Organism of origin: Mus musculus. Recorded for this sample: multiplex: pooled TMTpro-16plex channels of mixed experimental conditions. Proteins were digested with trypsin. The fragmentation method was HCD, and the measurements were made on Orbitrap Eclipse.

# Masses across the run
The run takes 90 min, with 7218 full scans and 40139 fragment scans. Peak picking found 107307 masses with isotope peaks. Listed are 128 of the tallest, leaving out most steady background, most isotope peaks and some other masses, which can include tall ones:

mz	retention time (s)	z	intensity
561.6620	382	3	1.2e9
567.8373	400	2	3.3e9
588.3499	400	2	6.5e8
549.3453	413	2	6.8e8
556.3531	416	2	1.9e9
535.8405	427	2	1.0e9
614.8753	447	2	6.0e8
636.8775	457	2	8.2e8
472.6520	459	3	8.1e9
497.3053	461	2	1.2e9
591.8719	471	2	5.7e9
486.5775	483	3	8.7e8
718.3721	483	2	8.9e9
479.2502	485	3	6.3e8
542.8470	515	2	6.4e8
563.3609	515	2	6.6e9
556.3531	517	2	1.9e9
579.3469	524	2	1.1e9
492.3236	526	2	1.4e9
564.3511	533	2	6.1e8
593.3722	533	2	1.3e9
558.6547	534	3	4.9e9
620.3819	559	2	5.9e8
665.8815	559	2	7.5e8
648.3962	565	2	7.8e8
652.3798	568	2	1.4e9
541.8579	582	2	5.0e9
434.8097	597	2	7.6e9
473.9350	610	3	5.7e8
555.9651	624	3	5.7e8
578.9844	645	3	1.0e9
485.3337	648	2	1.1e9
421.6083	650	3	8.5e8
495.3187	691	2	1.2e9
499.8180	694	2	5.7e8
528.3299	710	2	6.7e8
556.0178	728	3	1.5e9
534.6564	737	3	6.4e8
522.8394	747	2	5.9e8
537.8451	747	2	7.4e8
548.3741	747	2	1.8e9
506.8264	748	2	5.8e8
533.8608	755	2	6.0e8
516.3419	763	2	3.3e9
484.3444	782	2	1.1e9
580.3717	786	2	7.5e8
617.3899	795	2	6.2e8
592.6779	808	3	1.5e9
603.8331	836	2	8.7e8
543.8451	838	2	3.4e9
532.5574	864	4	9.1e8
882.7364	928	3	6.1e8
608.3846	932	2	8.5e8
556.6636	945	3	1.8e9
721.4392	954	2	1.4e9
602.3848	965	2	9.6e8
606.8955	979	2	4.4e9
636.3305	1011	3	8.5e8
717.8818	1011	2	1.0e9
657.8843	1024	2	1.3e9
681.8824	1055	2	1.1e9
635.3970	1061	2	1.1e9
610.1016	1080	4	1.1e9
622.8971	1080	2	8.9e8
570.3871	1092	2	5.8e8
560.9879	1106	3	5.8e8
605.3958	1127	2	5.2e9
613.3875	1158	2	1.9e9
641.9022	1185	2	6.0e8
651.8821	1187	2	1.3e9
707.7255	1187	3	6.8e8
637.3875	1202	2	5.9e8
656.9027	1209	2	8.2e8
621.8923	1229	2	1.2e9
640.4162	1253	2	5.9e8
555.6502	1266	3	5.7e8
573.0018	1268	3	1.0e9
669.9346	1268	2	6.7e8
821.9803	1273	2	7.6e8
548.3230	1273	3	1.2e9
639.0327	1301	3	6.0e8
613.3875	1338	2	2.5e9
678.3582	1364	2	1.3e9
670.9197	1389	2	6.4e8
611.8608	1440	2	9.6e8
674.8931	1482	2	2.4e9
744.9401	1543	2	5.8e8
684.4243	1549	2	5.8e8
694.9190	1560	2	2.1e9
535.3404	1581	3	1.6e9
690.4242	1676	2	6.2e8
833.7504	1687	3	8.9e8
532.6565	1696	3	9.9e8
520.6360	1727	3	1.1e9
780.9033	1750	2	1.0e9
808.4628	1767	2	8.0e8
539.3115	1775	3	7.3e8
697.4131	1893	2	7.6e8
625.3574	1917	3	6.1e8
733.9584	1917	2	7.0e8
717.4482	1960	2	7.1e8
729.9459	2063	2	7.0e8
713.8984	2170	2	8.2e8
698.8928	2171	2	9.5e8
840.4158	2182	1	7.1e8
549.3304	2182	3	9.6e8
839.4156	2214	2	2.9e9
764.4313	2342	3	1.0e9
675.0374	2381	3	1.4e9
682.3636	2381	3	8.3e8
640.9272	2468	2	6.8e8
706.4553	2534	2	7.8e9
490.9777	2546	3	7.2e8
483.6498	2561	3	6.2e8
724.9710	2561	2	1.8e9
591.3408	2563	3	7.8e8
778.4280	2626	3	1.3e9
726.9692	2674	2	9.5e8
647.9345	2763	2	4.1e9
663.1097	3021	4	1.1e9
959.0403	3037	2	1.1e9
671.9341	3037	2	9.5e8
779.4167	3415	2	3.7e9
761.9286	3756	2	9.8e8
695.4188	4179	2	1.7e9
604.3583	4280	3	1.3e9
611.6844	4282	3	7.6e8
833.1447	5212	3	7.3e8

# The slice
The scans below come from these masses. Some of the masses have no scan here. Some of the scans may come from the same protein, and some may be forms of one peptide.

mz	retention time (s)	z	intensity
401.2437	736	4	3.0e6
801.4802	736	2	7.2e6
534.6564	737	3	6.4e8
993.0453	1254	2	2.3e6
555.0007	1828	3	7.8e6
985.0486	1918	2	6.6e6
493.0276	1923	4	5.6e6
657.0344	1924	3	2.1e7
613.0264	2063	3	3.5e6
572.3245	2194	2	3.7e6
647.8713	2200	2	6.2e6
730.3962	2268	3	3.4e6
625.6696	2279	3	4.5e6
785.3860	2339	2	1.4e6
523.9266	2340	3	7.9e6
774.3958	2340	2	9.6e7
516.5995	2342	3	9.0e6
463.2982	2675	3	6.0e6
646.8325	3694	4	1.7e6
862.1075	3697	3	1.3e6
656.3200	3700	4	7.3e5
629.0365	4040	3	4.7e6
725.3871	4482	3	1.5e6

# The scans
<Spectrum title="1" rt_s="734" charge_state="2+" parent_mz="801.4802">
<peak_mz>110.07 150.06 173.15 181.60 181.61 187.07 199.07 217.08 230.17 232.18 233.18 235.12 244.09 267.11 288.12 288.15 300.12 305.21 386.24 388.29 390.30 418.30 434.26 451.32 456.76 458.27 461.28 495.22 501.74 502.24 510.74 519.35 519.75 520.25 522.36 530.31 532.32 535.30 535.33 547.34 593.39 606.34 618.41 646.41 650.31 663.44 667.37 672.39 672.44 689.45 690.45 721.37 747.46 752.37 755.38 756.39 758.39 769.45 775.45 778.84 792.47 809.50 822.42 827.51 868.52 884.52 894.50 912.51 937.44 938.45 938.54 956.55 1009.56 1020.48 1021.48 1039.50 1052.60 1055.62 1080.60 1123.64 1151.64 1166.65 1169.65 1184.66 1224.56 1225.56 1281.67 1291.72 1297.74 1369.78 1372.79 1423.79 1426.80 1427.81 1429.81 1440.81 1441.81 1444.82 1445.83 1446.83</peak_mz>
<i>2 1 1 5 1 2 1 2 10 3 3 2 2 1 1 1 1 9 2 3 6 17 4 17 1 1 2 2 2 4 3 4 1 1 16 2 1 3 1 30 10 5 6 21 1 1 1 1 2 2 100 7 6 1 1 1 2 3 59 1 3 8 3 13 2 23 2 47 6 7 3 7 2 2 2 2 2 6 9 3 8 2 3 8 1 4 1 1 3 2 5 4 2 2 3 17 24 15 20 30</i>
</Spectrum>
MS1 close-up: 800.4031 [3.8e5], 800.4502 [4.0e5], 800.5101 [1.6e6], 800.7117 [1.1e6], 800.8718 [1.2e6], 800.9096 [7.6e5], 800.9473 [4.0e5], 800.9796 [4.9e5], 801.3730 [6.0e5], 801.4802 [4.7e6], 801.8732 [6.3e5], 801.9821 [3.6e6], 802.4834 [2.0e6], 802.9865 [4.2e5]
Assignment: [TMTpro]-LEVEHPAAK[TMTpro], probability 99%
Source protein: T-complex protein 1 subunit alpha (Tcp1, P11983)
Peak identities: [(110.07, "imm. H"), (235.12, "int HP"), (267.11, "int EH"), (305.21, "cleaved tag"), (390.30, "a1"), (418.30, "b1"), (451.32, "y1"), (456.76, "b5²⁺"), (495.22, "int EVEH"), (519.35, "a2"), (522.36, "y2"), (547.34, "b2"), (593.39, "y3"), (618.41, "a3"), (646.41, "b3"), (672.44, "y4-H2O"), (690.45, "y4"), (747.46, "a4"), (775.45, "b4"), (792.47, "prec-H2O²⁺"), (827.51, "y5"), (884.52, "a5"), (894.50, "b5-H2O"), (912.51, "b5"), (938.54, "y6-H2O"), (956.55, "y6"), (1009.56, "b6"), (1052.60, "a7"), (1055.62, "y7"), (1080.60, "b7"), (1123.64, "a8"), (1151.64, "b8"), (1166.65, "y8-H2O"), (1184.66, "y8")]

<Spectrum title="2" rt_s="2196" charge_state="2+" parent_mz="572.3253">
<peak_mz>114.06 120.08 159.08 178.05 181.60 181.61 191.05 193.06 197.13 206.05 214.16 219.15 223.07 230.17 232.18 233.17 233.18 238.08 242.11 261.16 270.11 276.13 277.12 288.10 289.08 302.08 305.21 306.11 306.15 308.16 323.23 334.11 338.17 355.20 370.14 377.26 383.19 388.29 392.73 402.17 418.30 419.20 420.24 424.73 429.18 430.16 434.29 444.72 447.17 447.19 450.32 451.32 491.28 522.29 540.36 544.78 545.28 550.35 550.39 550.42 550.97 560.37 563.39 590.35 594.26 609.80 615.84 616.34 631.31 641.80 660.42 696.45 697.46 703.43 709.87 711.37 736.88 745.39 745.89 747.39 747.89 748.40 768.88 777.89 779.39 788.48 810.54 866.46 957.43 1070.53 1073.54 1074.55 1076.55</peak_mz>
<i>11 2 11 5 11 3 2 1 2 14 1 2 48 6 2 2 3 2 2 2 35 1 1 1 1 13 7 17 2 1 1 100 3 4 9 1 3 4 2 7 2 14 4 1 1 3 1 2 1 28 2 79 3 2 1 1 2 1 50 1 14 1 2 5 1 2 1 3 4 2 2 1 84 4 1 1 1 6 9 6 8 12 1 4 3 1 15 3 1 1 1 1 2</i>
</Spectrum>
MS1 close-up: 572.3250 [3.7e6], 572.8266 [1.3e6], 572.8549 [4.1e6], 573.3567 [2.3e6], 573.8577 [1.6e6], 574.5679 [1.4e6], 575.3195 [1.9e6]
Assignment: GM[Oxidation]ELFVK[TMTpro], probability 90%
Source protein: Aminoacylase-1 (Acy1, Q99JW2)
Peak identities: [(120.08, "imm. F"), (233.17, "int LF-CO"), (261.16, "int LF"), (270.11, "b3-CH4SO"), (305.21, "cleaved tag"), (306.11, "a3"), (334.11, "b3"), (383.19, "b4-CH4SO"), (419.20, "a4"), (429.18, "b4-H2O"), (434.29, "y1-NH3"), (447.19, "b4"), (451.32, "y1"), (550.39, "y2"), (594.26, "b5"), (697.46, "y3"), (810.54, "y4")]

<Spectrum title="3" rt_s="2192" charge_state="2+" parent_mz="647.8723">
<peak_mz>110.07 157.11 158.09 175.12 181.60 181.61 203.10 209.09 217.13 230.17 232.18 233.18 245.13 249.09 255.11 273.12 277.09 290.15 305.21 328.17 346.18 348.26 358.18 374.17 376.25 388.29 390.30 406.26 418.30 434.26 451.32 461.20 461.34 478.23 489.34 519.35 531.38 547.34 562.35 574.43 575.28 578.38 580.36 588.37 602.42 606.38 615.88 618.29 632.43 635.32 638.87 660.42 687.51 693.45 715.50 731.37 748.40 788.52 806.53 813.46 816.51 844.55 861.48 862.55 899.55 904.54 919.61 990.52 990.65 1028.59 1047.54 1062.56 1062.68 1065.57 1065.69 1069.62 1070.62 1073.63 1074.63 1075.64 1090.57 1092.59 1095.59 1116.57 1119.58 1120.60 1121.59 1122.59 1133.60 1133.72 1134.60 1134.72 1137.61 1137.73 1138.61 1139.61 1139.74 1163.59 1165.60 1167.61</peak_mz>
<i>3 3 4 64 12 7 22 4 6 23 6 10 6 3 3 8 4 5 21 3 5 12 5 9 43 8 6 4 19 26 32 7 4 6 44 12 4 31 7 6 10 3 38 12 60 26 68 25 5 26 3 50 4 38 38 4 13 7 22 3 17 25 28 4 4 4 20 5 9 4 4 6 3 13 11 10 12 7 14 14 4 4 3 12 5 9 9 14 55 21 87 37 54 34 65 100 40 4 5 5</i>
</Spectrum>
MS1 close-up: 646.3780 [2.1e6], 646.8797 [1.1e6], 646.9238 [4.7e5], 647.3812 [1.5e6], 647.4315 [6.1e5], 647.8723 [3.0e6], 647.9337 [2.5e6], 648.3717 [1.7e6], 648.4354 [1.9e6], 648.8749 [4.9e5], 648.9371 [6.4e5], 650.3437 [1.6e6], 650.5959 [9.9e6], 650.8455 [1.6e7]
Assignment: [TMTpro]-EILPFTDR, probability 99%
Source protein: General transcription factor 3C polypeptide 4 (Gtf3c4, Q8BMQ2)
Peak identities: [(157.11, "y1-H2O"), (158.09, "y1-NH3"), (175.12, "y1"), (273.12, "y2-NH3"), (290.15, "y2"), (305.21, "cleaved tag"), (374.17, "y3-NH3"), (406.26, "a1"), (434.26, "b1"), (519.35, "a2"), (547.34, "b2"), (618.29, "y5-NH3"), (632.43, "a3"), (635.32, "y5"), (638.87, "prec-H2O²⁺"), (660.42, "b3"), (731.37, "y6-NH3"), (748.40, "y6"), (861.48, "y7"), (904.54, "b5")]

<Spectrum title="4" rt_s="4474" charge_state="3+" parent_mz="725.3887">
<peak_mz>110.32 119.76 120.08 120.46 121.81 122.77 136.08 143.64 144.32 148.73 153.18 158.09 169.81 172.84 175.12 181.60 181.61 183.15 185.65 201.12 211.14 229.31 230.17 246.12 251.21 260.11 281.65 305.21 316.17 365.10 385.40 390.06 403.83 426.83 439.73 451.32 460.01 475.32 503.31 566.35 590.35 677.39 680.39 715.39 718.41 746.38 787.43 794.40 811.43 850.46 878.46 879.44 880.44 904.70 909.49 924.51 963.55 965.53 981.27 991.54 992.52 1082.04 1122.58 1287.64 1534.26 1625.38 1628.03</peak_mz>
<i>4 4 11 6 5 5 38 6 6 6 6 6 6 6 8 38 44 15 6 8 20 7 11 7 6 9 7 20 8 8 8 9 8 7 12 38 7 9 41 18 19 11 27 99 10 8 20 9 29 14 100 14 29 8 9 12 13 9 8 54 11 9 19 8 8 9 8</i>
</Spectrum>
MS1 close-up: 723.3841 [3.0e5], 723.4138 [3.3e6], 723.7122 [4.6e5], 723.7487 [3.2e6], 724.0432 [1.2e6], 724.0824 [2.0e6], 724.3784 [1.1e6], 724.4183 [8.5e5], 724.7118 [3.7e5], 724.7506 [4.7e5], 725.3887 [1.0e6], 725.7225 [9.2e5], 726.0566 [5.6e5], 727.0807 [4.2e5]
Assignment: [TMTpro]-PTPDYLMQLMNDK[TMTpro], probability 99%
Source protein: KH domain-containing RNA-binding protein QKI (Qki, Q9QYS9)
Peak identities: [(136.08, "imm. Y"), (260.11, "int MQ"), (305.21, "cleaved tag"), (451.32, "y1"), (475.32, "a2"), (503.31, "b2"), (566.35, "y2"), (680.39, "y3"), (715.39, "b4"), (794.40, "y4-NH3"), (811.43, "y4"), (850.46, "a5"), (878.46, "b5"), (924.51, "y5"), (963.55, "a6"), (991.54, "b6"), (1122.58, "b7")]

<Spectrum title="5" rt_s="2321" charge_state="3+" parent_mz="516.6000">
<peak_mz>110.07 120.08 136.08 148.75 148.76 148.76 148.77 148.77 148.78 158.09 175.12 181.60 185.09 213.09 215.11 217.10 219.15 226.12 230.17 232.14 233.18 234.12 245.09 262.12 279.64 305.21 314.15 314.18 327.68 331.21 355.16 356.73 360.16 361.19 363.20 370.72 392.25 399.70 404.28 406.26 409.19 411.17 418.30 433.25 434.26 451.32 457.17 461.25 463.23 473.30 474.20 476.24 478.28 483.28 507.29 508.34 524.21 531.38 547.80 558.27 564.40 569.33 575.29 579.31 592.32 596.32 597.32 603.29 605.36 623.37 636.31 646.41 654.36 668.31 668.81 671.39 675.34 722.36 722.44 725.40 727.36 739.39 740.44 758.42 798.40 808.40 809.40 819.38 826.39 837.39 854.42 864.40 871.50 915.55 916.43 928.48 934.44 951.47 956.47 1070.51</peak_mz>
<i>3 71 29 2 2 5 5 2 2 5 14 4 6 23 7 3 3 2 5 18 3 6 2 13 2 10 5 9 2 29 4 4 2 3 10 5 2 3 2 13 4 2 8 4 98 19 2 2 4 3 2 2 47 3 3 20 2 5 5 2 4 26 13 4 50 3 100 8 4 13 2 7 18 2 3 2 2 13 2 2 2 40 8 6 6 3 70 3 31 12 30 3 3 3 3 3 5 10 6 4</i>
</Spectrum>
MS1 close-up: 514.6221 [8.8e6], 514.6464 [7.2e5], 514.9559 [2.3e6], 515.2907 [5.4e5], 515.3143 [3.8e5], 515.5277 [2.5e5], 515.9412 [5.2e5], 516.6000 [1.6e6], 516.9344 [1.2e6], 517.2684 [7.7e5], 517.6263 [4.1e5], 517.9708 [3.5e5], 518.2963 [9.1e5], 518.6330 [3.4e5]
Assignment: [TMTpro]-EYPDFNFVGR, probability 99%
Source protein: KH domain-containing RNA-binding protein QKI (Qki, Q9QYS9)
Peak identities: [(120.08, "imm. F"), (136.08, "imm. Y"), (158.09, "y1-NH3"), (175.12, "y1"), (185.09, "int PD-CO"), (213.09, "int PD"), (215.11, "y2-NH3"), (232.14, "y2"), (234.12, "int FN-CO"), (262.12, "int FN"), (305.21, "cleaved tag"), (314.18, "y3-NH3"), (331.21, "y3"), (360.16, "int PDF"), (361.19, "int NFV"), (406.26, "a1"), (409.19, "int FNF"), (434.26, "b1"), (461.25, "y4-NH3"), (474.20, "int PDFN"), (476.24, "y8²⁺"), (478.28, "y4"), (524.21, "int DFNF"), (569.33, "a2"), (575.29, "y5-NH3"), (579.31, "b2-H2O"), (592.32, "y5"), (597.32, "b2"), (722.36, "y6-NH3"), (739.39, "y6"), (809.40, "b4"), (837.39, "y7-NH3"), (854.42, "y7"), (928.48, "a5"), (934.44, "y8-NH3"), (951.47, "y8"), (956.47, "b5"), (1070.51, "b6")]

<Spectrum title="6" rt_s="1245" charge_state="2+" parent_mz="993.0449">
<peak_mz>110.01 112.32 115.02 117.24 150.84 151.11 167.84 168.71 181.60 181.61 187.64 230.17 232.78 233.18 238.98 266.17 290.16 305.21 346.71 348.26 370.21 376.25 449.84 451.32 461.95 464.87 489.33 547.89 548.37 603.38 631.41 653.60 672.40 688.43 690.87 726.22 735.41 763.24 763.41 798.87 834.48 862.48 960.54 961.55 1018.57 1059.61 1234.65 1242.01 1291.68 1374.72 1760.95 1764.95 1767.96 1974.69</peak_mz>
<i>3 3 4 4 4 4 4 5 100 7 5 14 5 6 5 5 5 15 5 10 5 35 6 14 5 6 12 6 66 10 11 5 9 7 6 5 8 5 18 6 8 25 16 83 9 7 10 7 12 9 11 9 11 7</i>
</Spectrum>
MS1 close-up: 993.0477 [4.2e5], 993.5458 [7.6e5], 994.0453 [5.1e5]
Assignment: [TMTpro]-ALNC[Carbamidomethyl]VVGSQGM[Oxidation]PK[TMTpro], probability 99%
Source protein: T-complex protein 1 subunit alpha (Tcp1, P11983)
Peak identities: [(305.21, "cleaved tag"), (348.26, "a1"), (376.25, "b1"), (451.32, "y1"), (489.33, "b2"), (548.37, "y2"), (603.38, "b3"), (631.41, "y3-CH4SO"), (688.43, "y4-CH4SO"), (735.41, "a4"), (763.41, "b4"), (834.48, "a5"), (862.48, "b5"), (960.54, "y7-CH4SO"), (961.55, "b6"), (1018.57, "b7"), (1059.61, "y8-CH4SO")]

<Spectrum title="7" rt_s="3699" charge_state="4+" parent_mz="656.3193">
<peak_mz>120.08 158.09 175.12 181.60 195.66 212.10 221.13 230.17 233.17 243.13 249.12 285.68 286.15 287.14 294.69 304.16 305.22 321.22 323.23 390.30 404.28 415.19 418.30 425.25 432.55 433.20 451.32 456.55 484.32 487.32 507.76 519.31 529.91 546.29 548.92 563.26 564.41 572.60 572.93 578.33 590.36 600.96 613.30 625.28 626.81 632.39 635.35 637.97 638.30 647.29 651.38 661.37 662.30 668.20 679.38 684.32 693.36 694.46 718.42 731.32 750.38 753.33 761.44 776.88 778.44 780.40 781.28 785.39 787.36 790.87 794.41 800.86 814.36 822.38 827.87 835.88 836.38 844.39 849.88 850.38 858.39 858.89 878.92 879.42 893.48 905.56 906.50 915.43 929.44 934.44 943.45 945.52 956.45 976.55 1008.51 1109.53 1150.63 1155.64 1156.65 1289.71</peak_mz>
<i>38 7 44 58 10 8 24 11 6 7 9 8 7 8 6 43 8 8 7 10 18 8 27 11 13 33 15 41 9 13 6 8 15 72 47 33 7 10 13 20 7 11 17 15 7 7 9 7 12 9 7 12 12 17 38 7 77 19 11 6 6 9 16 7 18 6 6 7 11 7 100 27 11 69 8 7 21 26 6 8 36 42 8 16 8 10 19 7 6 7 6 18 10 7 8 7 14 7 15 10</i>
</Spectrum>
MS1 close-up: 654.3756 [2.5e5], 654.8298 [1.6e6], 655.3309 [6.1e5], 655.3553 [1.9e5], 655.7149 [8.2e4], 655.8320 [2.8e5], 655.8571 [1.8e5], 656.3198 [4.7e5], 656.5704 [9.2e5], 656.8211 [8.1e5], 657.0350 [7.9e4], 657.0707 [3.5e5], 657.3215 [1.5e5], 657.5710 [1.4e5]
Assignment: [TMTpro]-IC[Carbamidomethyl]TVQPNPDYGGAITFLEER, carrying a calcium ion in place of two protons (+37.947 Da) at an undetermined site, probability 90%
Source protein: Aminoacylase-1 (Acy1, Q99JW2)
Peak identities: [(120.08, "imm. F"), (158.09, "y1-NH3"), (175.12, "y1"), (286.15, "y2-H2O"), (287.14, "y2-NH3"), (304.16, "y2"), (305.22, "cleaved tag"), (390.30, "a1"), (415.19, "y3-H2O"), (418.30, "b1"), (433.20, "y3"), (546.29, "y4"), (578.33, "b2"), (651.38, "a3"), (661.37, "b3-H2O"), (679.38, "b3"), (693.36, "y5"), (753.33, "y13²⁺"), (778.44, "b4"), (794.41, "y6"), (849.88, "y15-H2O²⁺"), (850.38, "y15-NH3²⁺"), (858.89, "y15²⁺"), (906.50, "b5")]

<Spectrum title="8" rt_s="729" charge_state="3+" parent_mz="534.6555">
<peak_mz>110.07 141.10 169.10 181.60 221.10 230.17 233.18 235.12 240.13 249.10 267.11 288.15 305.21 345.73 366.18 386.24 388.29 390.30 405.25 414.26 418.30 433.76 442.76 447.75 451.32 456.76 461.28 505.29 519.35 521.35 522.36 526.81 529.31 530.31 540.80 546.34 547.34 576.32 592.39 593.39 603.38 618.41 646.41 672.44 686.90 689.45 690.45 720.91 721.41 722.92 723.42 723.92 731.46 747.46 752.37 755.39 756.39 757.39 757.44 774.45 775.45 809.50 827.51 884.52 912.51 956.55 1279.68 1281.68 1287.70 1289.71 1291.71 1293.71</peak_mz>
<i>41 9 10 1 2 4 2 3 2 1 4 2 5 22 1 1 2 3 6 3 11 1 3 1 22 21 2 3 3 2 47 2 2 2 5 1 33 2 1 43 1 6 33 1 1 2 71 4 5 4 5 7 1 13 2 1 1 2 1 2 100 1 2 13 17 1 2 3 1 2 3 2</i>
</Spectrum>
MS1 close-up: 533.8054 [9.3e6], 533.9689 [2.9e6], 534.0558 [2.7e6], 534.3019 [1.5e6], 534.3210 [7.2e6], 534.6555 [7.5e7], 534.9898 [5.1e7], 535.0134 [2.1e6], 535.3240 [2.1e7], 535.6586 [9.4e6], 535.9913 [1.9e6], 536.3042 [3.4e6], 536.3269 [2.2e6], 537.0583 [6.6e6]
The same neutral mass as scan 1, in a different charge state and at about the same time. Recurring here: scan 1's b5, b5²⁺, y1, y2, y3, y4, y5 and y6.
Assignment: [TMTpro]-LEVEHPAAK[TMTpro], probability 99%
Source protein: T-complex protein 1 subunit alpha (Tcp1, P11983)
Peak identities: [(110.07, "imm. H"), (141.10, "int PA-CO"), (169.10, "int PA"), (235.12, "int HP"), (240.13, "int PAA"), (249.10, "int EH-H2O"), (267.11, "int EH"), (305.21, "cleaved tag"), (345.73, "y4²⁺"), (366.18, "int VEH"), (390.30, "a1"), (414.26, "y5²⁺"), (418.30, "b1"), (447.75, "b5-H2O²⁺"), (451.32, "y1"), (456.76, "b5²⁺"), (505.29, "b6²⁺"), (519.35, "a2"), (522.36, "y2"), (540.80, "b7²⁺"), (547.34, "b2"), (576.32, "b8²⁺"), (593.39, "y3"), (618.41, "a3"), (646.41, "b3"), (672.44, "y4-H2O"), (690.45, "y4"), (747.46, "a4"), (757.44, "b4-H2O"), (775.45, "b4"), (827.51, "y5"), (884.52, "a5"), (912.51, "b5"), (956.55, "y6")]

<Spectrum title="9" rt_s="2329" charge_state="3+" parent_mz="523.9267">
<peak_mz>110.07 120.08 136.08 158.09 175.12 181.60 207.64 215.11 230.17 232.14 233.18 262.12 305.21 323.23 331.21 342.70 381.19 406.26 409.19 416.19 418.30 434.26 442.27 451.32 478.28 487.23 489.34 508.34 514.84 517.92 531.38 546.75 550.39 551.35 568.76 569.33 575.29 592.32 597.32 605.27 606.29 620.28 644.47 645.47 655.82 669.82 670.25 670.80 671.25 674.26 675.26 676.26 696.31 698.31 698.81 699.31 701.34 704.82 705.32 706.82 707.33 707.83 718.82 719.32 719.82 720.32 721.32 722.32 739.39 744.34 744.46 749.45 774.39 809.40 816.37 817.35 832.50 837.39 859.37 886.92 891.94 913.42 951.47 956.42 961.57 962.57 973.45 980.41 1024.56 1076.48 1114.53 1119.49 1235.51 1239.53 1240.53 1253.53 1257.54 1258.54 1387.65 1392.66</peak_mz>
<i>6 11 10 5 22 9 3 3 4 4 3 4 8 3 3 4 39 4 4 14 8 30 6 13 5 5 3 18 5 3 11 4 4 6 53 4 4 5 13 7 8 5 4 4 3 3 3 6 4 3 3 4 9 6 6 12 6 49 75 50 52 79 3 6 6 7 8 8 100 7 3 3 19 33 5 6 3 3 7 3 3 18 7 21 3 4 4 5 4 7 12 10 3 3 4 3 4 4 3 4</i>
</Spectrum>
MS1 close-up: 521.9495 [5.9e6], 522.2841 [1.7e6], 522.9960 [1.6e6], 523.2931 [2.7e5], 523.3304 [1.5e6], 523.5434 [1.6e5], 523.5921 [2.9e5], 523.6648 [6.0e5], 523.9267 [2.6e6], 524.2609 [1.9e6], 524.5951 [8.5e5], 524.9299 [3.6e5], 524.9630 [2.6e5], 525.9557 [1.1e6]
Relative to scan 5, the neutral mass is about 21.98 Da heavier. Recurring here: scan 5's b1, b2, y1, y2, y3, y4, y5 and y6. Moved by the same mass, divided by the ion's charge: that scan's y8 to 973.45, y8²⁺ to 487.23.
Assignment: [TMTpro]-EYPDFNFVGR, carrying a sodium ion in place of a proton (+21.982 Da) at an undetermined site, probability 90%
Source protein: KH domain-containing RNA-binding protein QKI (Qki, Q9QYS9)
Peak identities: [(120.08, "imm. F"), (136.08, "imm. Y"), (158.09, "y1-NH3"), (175.12, "y1"), (215.11, "y2-NH3"), (232.14, "y2"), (305.21, "cleaved tag"), (331.21, "y3"), (406.26, "a1"), (409.19, "int FNF"), (434.26, "b1"), (478.28, "y4"), (487.23, "y8²⁺"), (517.92, "prec-H2O³⁺"), (568.76, "y9²⁺"), (569.33, "a2"), (575.29, "y5-NH3"), (592.32, "y5"), (597.32, "b2"), (739.39, "y6"), (859.37, "y7-NH3"), (956.42, "y8-NH3"), (973.45, "y8"), (1119.49, "y9-NH3")]

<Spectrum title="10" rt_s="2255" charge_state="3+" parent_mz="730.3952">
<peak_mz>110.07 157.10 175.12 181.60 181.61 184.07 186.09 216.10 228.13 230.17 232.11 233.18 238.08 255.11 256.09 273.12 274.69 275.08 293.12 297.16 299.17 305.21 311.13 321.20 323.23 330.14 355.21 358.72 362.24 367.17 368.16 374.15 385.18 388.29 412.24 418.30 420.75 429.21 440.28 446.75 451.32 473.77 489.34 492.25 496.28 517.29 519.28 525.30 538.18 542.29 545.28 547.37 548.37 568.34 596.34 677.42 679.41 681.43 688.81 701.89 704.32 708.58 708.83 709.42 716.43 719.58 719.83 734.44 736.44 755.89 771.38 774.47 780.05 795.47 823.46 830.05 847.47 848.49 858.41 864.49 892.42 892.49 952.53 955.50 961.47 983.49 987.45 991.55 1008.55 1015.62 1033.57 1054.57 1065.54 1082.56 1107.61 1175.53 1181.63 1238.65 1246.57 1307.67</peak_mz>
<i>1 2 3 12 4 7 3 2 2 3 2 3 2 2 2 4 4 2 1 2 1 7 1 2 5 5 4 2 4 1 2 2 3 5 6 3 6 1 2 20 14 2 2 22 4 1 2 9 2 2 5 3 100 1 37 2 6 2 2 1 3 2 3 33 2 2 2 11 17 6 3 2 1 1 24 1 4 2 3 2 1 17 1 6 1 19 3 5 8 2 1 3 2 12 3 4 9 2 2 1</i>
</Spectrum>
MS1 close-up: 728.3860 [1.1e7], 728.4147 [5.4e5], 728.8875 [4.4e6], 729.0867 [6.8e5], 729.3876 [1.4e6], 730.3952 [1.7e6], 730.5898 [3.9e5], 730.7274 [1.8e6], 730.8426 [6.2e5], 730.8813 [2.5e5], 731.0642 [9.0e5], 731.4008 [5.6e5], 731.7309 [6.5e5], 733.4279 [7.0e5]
Assignment: [TMTpro]-GYALNC[Carbamidomethyl]VVGSQGMPK[TMTpro], probability 99%
Source protein: T-complex protein 1 subunit alpha (Tcp1, P11983)
Peak identities: [(157.10, "int VG"), (186.09, "int QG"), (216.10, "int SQ"), (228.13, "int LN"), (255.11, "int GSQ-H2O"), (273.12, "int GSQ"), (274.69, "y2²⁺"), (275.08, "int NC[Carbamidomethyl]"), (299.17, "int ALN"), (305.21, "cleaved tag"), (330.14, "int GSQG"), (362.24, "b1"), (374.15, "int NC[Carbamidomethyl]V"), (451.32, "y1"), (525.30, "b2"), (548.37, "y2"), (568.34, "a3"), (596.34, "b3"), (679.41, "y3"), (681.43, "a4"), (709.42, "b4"), (736.44, "y4"), (795.47, "a5"), (823.46, "b5"), (847.47, "y5-NH3"), (864.49, "y5"), (955.50, "a6"), (983.49, "b6"), (1008.55, "y7"), (1054.57, "a7"), (1065.54, "b7-NH3"), (1082.56, "b7"), (1107.61, "y8"), (1181.63, "b8"), (1238.65, "b9"), (1307.67, "b10-H2O")]

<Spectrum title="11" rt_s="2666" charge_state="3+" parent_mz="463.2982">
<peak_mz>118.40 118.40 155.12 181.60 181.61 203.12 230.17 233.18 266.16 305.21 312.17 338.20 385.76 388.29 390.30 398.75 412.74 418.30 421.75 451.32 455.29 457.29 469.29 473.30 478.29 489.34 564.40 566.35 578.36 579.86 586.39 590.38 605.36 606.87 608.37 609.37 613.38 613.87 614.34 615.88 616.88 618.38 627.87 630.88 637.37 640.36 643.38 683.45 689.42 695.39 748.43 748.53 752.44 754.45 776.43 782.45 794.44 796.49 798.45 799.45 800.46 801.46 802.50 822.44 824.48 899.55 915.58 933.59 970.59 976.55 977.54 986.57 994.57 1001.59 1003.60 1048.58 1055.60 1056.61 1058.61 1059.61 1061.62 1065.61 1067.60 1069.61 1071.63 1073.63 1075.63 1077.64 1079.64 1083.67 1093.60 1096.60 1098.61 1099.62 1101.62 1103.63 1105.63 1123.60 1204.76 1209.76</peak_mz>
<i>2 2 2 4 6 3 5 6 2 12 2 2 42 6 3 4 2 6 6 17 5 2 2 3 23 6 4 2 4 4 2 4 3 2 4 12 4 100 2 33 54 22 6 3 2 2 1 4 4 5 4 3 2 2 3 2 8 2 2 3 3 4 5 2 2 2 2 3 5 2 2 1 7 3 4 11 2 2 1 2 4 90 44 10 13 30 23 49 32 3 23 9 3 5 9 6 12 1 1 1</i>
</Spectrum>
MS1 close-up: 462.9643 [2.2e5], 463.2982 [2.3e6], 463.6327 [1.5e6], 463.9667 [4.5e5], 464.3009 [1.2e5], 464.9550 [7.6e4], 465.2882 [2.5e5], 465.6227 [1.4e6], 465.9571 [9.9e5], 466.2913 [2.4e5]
Assignment: none found

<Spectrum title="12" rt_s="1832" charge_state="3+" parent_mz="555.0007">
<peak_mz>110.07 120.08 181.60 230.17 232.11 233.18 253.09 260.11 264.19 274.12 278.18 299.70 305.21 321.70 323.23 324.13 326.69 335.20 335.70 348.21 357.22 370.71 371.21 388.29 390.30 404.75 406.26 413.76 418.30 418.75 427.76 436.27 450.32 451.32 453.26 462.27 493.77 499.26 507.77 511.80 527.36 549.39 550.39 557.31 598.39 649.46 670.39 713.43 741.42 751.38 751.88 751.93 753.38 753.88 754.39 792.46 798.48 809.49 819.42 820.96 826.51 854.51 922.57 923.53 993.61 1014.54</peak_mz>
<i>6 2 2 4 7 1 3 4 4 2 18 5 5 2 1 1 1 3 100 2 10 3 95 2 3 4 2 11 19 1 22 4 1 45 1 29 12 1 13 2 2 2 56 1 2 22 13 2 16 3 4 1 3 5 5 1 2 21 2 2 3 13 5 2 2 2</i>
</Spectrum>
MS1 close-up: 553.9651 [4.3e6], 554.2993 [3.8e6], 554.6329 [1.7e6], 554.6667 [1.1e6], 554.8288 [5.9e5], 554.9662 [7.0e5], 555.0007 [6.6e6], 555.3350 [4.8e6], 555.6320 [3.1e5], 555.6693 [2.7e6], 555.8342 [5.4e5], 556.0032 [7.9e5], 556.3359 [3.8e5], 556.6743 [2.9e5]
Assignment: [TMTpro]-LHDALC[Carbamidomethyl]VVK[TMTpro], probability 99%
Source protein: T-complex protein 1 subunit alpha (Tcp1, P11983)
Peak identities: [(110.07, "imm. H"), (232.11, "int C[Carbamidomethyl]V-CO"), (253.09, "int HD"), (260.11, "int C[Carbamidomethyl]V"), (274.12, "int LC[Carbamidomethyl]"), (278.18, "b2²⁺"), (305.21, "cleaved tag"), (324.13, "int HDA"), (326.69, "b3-H2O²⁺"), (335.70, "b3²⁺"), (371.21, "b4²⁺"), (390.30, "a1"), (418.30, "b1"), (418.75, "b5-H2O²⁺"), (427.76, "b5²⁺"), (451.32, "y1"), (507.77, "b6²⁺"), (527.36, "a2"), (550.39, "y2"), (557.31, "b7²⁺"), (649.46, "y3"), (670.39, "b3"), (713.43, "a4"), (741.42, "b4"), (792.46, "y4-NH3"), (809.49, "y4"), (826.51, "a5"), (854.51, "b5"), (922.57, "y5"), (993.61, "y6"), (1014.54, "b6")]

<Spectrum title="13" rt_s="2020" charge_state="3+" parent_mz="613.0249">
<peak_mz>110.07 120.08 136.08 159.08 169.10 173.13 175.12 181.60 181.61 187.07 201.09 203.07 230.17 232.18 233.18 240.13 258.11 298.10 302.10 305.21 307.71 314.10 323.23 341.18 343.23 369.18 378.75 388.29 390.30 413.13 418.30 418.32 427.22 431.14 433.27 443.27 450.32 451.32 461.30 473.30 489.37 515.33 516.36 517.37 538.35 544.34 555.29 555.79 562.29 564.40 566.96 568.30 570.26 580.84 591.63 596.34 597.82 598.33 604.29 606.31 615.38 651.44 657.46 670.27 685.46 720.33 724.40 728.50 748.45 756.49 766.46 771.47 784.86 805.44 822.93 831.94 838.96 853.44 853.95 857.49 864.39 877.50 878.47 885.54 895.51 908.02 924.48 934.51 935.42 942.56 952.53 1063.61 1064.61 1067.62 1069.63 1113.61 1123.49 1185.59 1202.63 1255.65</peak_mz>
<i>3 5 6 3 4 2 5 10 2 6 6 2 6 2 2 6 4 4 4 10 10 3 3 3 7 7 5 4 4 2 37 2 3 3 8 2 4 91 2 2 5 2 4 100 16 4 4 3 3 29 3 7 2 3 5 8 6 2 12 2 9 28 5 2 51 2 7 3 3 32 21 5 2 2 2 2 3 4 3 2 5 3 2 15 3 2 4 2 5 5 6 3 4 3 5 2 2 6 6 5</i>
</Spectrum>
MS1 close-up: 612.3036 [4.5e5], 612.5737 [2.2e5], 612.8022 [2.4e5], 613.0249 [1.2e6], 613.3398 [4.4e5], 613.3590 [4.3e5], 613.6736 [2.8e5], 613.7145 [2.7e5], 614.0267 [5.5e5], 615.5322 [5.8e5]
Assignment: [TMTpro]-LVPAAEGEDSLK[TMTpro], probability 99%
Source protein: KH domain-containing RNA-binding protein QKI (Qki, Q9QYS9)
Peak identities: [(159.08, "int EG-CO"), (169.10, "int PA"), (187.07, "int EG"), (201.09, "int AE"), (203.07, "int DS"), (240.13, "int PAA"), (258.11, "int AEG"), (302.10, "int GED"), (305.21, "cleaved tag"), (369.18, "int PAAE"), (390.30, "a1"), (418.30, "b1"), (431.14, "int EGED"), (451.32, "y1"), (489.37, "a2"), (517.37, "b2"), (564.40, "y2"), (651.44, "y3"), (657.46, "a4"), (685.46, "b4"), (728.50, "a5"), (748.45, "y4-H2O"), (756.49, "b5"), (766.46, "y4"), (877.50, "y5-H2O"), (878.47, "y5-NH3"), (885.54, "b6"), (895.51, "y5"), (934.51, "y6-H2O"), (942.56, "b7"), (952.53, "y6"), (1255.65, "b10-H2O")]

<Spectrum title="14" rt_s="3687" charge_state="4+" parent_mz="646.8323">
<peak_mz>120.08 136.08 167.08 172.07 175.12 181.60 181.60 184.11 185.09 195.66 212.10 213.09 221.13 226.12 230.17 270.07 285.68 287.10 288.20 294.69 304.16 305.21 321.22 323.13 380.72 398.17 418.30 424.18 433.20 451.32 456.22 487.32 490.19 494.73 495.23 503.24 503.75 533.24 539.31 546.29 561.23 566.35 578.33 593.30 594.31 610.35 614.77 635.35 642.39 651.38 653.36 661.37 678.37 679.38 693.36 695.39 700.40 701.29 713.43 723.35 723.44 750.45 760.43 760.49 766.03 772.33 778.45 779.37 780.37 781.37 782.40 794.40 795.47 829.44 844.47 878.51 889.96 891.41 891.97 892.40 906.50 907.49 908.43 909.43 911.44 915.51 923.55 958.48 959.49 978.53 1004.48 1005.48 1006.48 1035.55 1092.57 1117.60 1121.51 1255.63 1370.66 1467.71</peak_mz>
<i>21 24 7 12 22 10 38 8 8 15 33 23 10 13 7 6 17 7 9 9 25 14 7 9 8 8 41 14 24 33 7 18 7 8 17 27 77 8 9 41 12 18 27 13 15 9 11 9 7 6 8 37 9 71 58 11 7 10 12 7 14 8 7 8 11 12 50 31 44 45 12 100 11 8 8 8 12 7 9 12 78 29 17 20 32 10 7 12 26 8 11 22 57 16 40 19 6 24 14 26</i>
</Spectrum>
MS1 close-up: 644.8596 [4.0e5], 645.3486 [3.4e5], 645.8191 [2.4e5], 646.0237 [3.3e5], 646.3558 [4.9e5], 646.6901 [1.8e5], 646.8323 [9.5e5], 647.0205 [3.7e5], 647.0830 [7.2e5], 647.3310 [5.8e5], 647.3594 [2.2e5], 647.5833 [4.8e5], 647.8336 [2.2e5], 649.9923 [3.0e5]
Relative to scan 7, this peptide measures about 37.95 Da lighter. Recurring here: scan 7's b4, b5, y1, y2, y3, y4, y5 and y6.
Assignment: [TMTpro]-IC[Carbamidomethyl]TVQPNPDYGGAITFLEER, probability 99%
Source protein: Aminoacylase-1 (Acy1, Q99JW2)
Peak identities: [(120.08, "imm. F"), (136.08, "imm. Y"), (175.12, "y1"), (184.11, "int PN-CO"), (185.09, "int PD-CO"), (212.10, "int PN"), (213.09, "int PD"), (226.12, "int QP"), (304.16, "y2"), (305.21, "cleaved tag"), (418.30, "b1"), (424.18, "int PNPD"), (433.20, "y3"), (490.19, "int NPDY"), (546.29, "y4"), (561.23, "int PDYGGA"), (578.33, "b2"), (651.38, "a3"), (661.37, "b3-H2O"), (679.38, "b3"), (693.36, "y5"), (750.45, "a4"), (760.43, "b4-H2O"), (778.45, "b4"), (794.40, "y6"), (878.51, "a5"), (906.50, "b5"), (907.49, "y7"), (978.53, "y8"), (1035.55, "y9"), (1092.57, "y10"), (1117.60, "b7"), (1255.63, "y11"), (1370.66, "y12"), (1467.71, "y13")]

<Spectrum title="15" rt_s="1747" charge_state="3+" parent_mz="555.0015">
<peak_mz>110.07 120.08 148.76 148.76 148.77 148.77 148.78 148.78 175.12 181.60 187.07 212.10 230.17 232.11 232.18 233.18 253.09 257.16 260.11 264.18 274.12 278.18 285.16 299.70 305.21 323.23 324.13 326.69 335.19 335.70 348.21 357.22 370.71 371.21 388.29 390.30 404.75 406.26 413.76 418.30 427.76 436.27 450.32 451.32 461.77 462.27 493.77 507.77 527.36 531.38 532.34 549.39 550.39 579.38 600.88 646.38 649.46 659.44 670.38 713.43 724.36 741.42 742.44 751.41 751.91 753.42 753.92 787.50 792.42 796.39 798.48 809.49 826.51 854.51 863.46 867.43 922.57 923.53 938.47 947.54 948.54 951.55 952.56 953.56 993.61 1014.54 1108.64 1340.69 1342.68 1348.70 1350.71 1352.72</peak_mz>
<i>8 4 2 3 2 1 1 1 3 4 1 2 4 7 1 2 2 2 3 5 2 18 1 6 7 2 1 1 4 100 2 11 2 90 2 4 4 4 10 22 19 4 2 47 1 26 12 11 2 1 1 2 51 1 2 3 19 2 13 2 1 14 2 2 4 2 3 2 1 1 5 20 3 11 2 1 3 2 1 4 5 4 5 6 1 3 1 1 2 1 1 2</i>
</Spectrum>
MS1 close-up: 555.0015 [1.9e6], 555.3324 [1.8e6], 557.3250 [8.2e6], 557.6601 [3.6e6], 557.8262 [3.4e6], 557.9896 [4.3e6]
The same precursor as scan 12. The peaks in common include that scan's b6, b6²⁺, y1, y2, y3, y4, y5 and y6.
Assignment: [TMTpro]-LHDALC[Carbamidomethyl]VVK[TMTpro], probability 99%
Source protein: T-complex protein 1 subunit alpha (Tcp1, P11983)
Peak identities: [(110.07, "imm. H"), (187.07, "int DA"), (232.11, "int C[Carbamidomethyl]V-CO"), (253.09, "int HD"), (260.11, "int C[Carbamidomethyl]V"), (274.12, "int LC[Carbamidomethyl]"), (278.18, "b2²⁺"), (305.21, "cleaved tag"), (324.13, "int HDA"), (326.69, "b3-H2O²⁺"), (335.70, "b3²⁺"), (371.21, "b4²⁺"), (390.30, "a1"), (418.30, "b1"), (427.76, "b5²⁺"), (451.32, "y1"), (507.77, "b6²⁺"), (527.36, "a2"), (550.39, "y2"), (649.46, "y3"), (670.38, "b3"), (713.43, "a4"), (741.42, "b4"), (809.49, "y4"), (826.51, "a5"), (854.51, "b5"), (922.57, "y5"), (993.61, "y6"), (1014.54, "b6"), (1108.64, "y7")]

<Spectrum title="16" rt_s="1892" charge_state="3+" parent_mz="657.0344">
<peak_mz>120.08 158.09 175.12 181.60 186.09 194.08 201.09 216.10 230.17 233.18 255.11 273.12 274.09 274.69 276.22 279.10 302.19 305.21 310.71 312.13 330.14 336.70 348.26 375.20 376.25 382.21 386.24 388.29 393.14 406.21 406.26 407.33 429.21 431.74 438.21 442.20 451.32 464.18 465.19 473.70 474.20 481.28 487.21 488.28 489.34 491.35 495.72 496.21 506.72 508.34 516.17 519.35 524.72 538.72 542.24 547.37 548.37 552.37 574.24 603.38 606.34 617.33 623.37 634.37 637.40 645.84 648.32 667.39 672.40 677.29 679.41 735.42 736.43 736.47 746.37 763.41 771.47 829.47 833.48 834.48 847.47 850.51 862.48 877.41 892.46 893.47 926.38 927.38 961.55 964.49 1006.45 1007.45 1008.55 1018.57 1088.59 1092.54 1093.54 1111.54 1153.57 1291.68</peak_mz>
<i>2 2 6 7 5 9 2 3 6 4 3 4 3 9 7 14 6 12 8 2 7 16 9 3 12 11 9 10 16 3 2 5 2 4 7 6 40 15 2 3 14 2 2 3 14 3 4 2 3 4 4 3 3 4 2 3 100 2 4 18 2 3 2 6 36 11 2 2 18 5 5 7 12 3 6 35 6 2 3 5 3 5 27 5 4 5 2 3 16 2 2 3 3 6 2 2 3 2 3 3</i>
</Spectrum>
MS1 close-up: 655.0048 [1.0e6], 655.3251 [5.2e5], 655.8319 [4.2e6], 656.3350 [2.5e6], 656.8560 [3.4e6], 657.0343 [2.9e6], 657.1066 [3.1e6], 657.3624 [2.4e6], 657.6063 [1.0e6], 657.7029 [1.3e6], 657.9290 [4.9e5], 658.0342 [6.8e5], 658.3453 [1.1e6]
Against scan 6, this peptide measures about 15.99 Da lighter. Recurring here: scan 6's b2, b3, b4, b5, b6, b7, y1 and y2.
Assignment: [TMTpro]-ALNC[Carbamidomethyl]VVGSQGMPK[TMTpro], probability 99%
Source protein: T-complex protein 1 subunit alpha (Tcp1, P11983)
Peak identities: [(158.09, "int QG-CO"), (186.09, "int QG"), (216.10, "int SQ"), (255.11, "int GSQ-H2O"), (273.12, "int GSQ"), (274.69, "y2²⁺"), (305.21, "cleaved tag"), (330.14, "int GSQG"), (348.26, "a1"), (376.25, "b1"), (451.32, "y1"), (489.34, "b2"), (548.37, "y2"), (603.38, "b3"), (679.41, "y3"), (735.42, "a4"), (736.43, "y4"), (763.41, "b4"), (834.48, "a5"), (847.47, "y5-NH3"), (862.48, "b5"), (961.55, "b6"), (1008.55, "y7"), (1018.57, "b7")]

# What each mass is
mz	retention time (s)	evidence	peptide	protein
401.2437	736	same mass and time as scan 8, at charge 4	[TMTpro]-LEVEHPAAK[TMTpro]	Tcp1
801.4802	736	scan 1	[TMTpro]-LEVEHPAAK[TMTpro]	Tcp1
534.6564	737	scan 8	[TMTpro]-LEVEHPAAK[TMTpro]	Tcp1
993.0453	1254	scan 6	[TMTpro]-ALNC[Carbamidomethyl]VVGSQGM[Oxidation]PK[TMTpro]	Tcp1
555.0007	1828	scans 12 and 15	[TMTpro]-LHDALC[Carbamidomethyl]VVK[TMTpro]	Tcp1
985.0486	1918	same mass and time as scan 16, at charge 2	[TMTpro]-ALNC[Carbamidomethyl]VVGSQGMPK[TMTpro]	Tcp1
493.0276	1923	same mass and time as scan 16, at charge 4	[TMTpro]-ALNC[Carbamidomethyl]VVGSQGMPK[TMTpro]	Tcp1
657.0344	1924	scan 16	[TMTpro]-ALNC[Carbamidomethyl]VVGSQGMPK[TMTpro]	Tcp1
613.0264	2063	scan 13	[TMTpro]-LVPAAEGEDSLK[TMTpro]	Qki
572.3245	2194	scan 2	GM[Oxidation]ELFVK[TMTpro]	Acy1
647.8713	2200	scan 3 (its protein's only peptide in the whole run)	[TMTpro]-EILPFTDR	Gtf3c4 (rests on one peptide)
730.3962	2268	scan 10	[TMTpro]-GYALNC[Carbamidomethyl]VVGSQGMPK[TMTpro]	Tcp1
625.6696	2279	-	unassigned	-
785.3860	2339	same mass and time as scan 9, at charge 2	[TMTpro]-EYPDFNFVGR + a sodium ion in place of a proton (+21.982 Da) (site open)	Qki
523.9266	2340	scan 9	[TMTpro]-EYPDFNFVGR + a sodium ion in place of a proton (+21.982 Da) (site open)	Qki
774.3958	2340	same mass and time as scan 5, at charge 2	[TMTpro]-EYPDFNFVGR	Qki
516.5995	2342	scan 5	[TMTpro]-EYPDFNFVGR	Qki
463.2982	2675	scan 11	unassigned	-
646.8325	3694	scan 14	[TMTpro]-IC[Carbamidomethyl]TVQPNPDYGGAITFLEER	Acy1
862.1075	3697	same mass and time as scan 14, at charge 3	[TMTpro]-IC[Carbamidomethyl]TVQPNPDYGGAITFLEER	Acy1
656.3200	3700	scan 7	[TMTpro]-IC[Carbamidomethyl]TVQPNPDYGGAITFLEER with a calcium ion in place of two protons (+37.947 Da) (unlocalised)	Acy1
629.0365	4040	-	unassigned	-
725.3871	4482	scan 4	[TMTpro]-PTPDYLMQLMNDK[TMTpro]	Qki

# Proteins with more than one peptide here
- Scans 1, 6, 8, 10, 12, 15 and 16: 4 peptides of T-complex protein 1 subunit alpha (Tcp1, P11983). These scans cover residues 65-73, 213-227 and 392-400 of its 556 residues.
- Scans 2, 7 and 14: 2 peptides of Aminoacylase-1 (Acy1, Q99JW2). These scans cover residues 22-41 and 154-160 of its 408 residues.
- Scans 4, 5, 9 and 13: 3 peptides of KH domain-containing RNA-binding protein QKI (Qki, Q9QYS9). These scans cover residues 13-25, 92-101 and 179-190 of its 341 residues.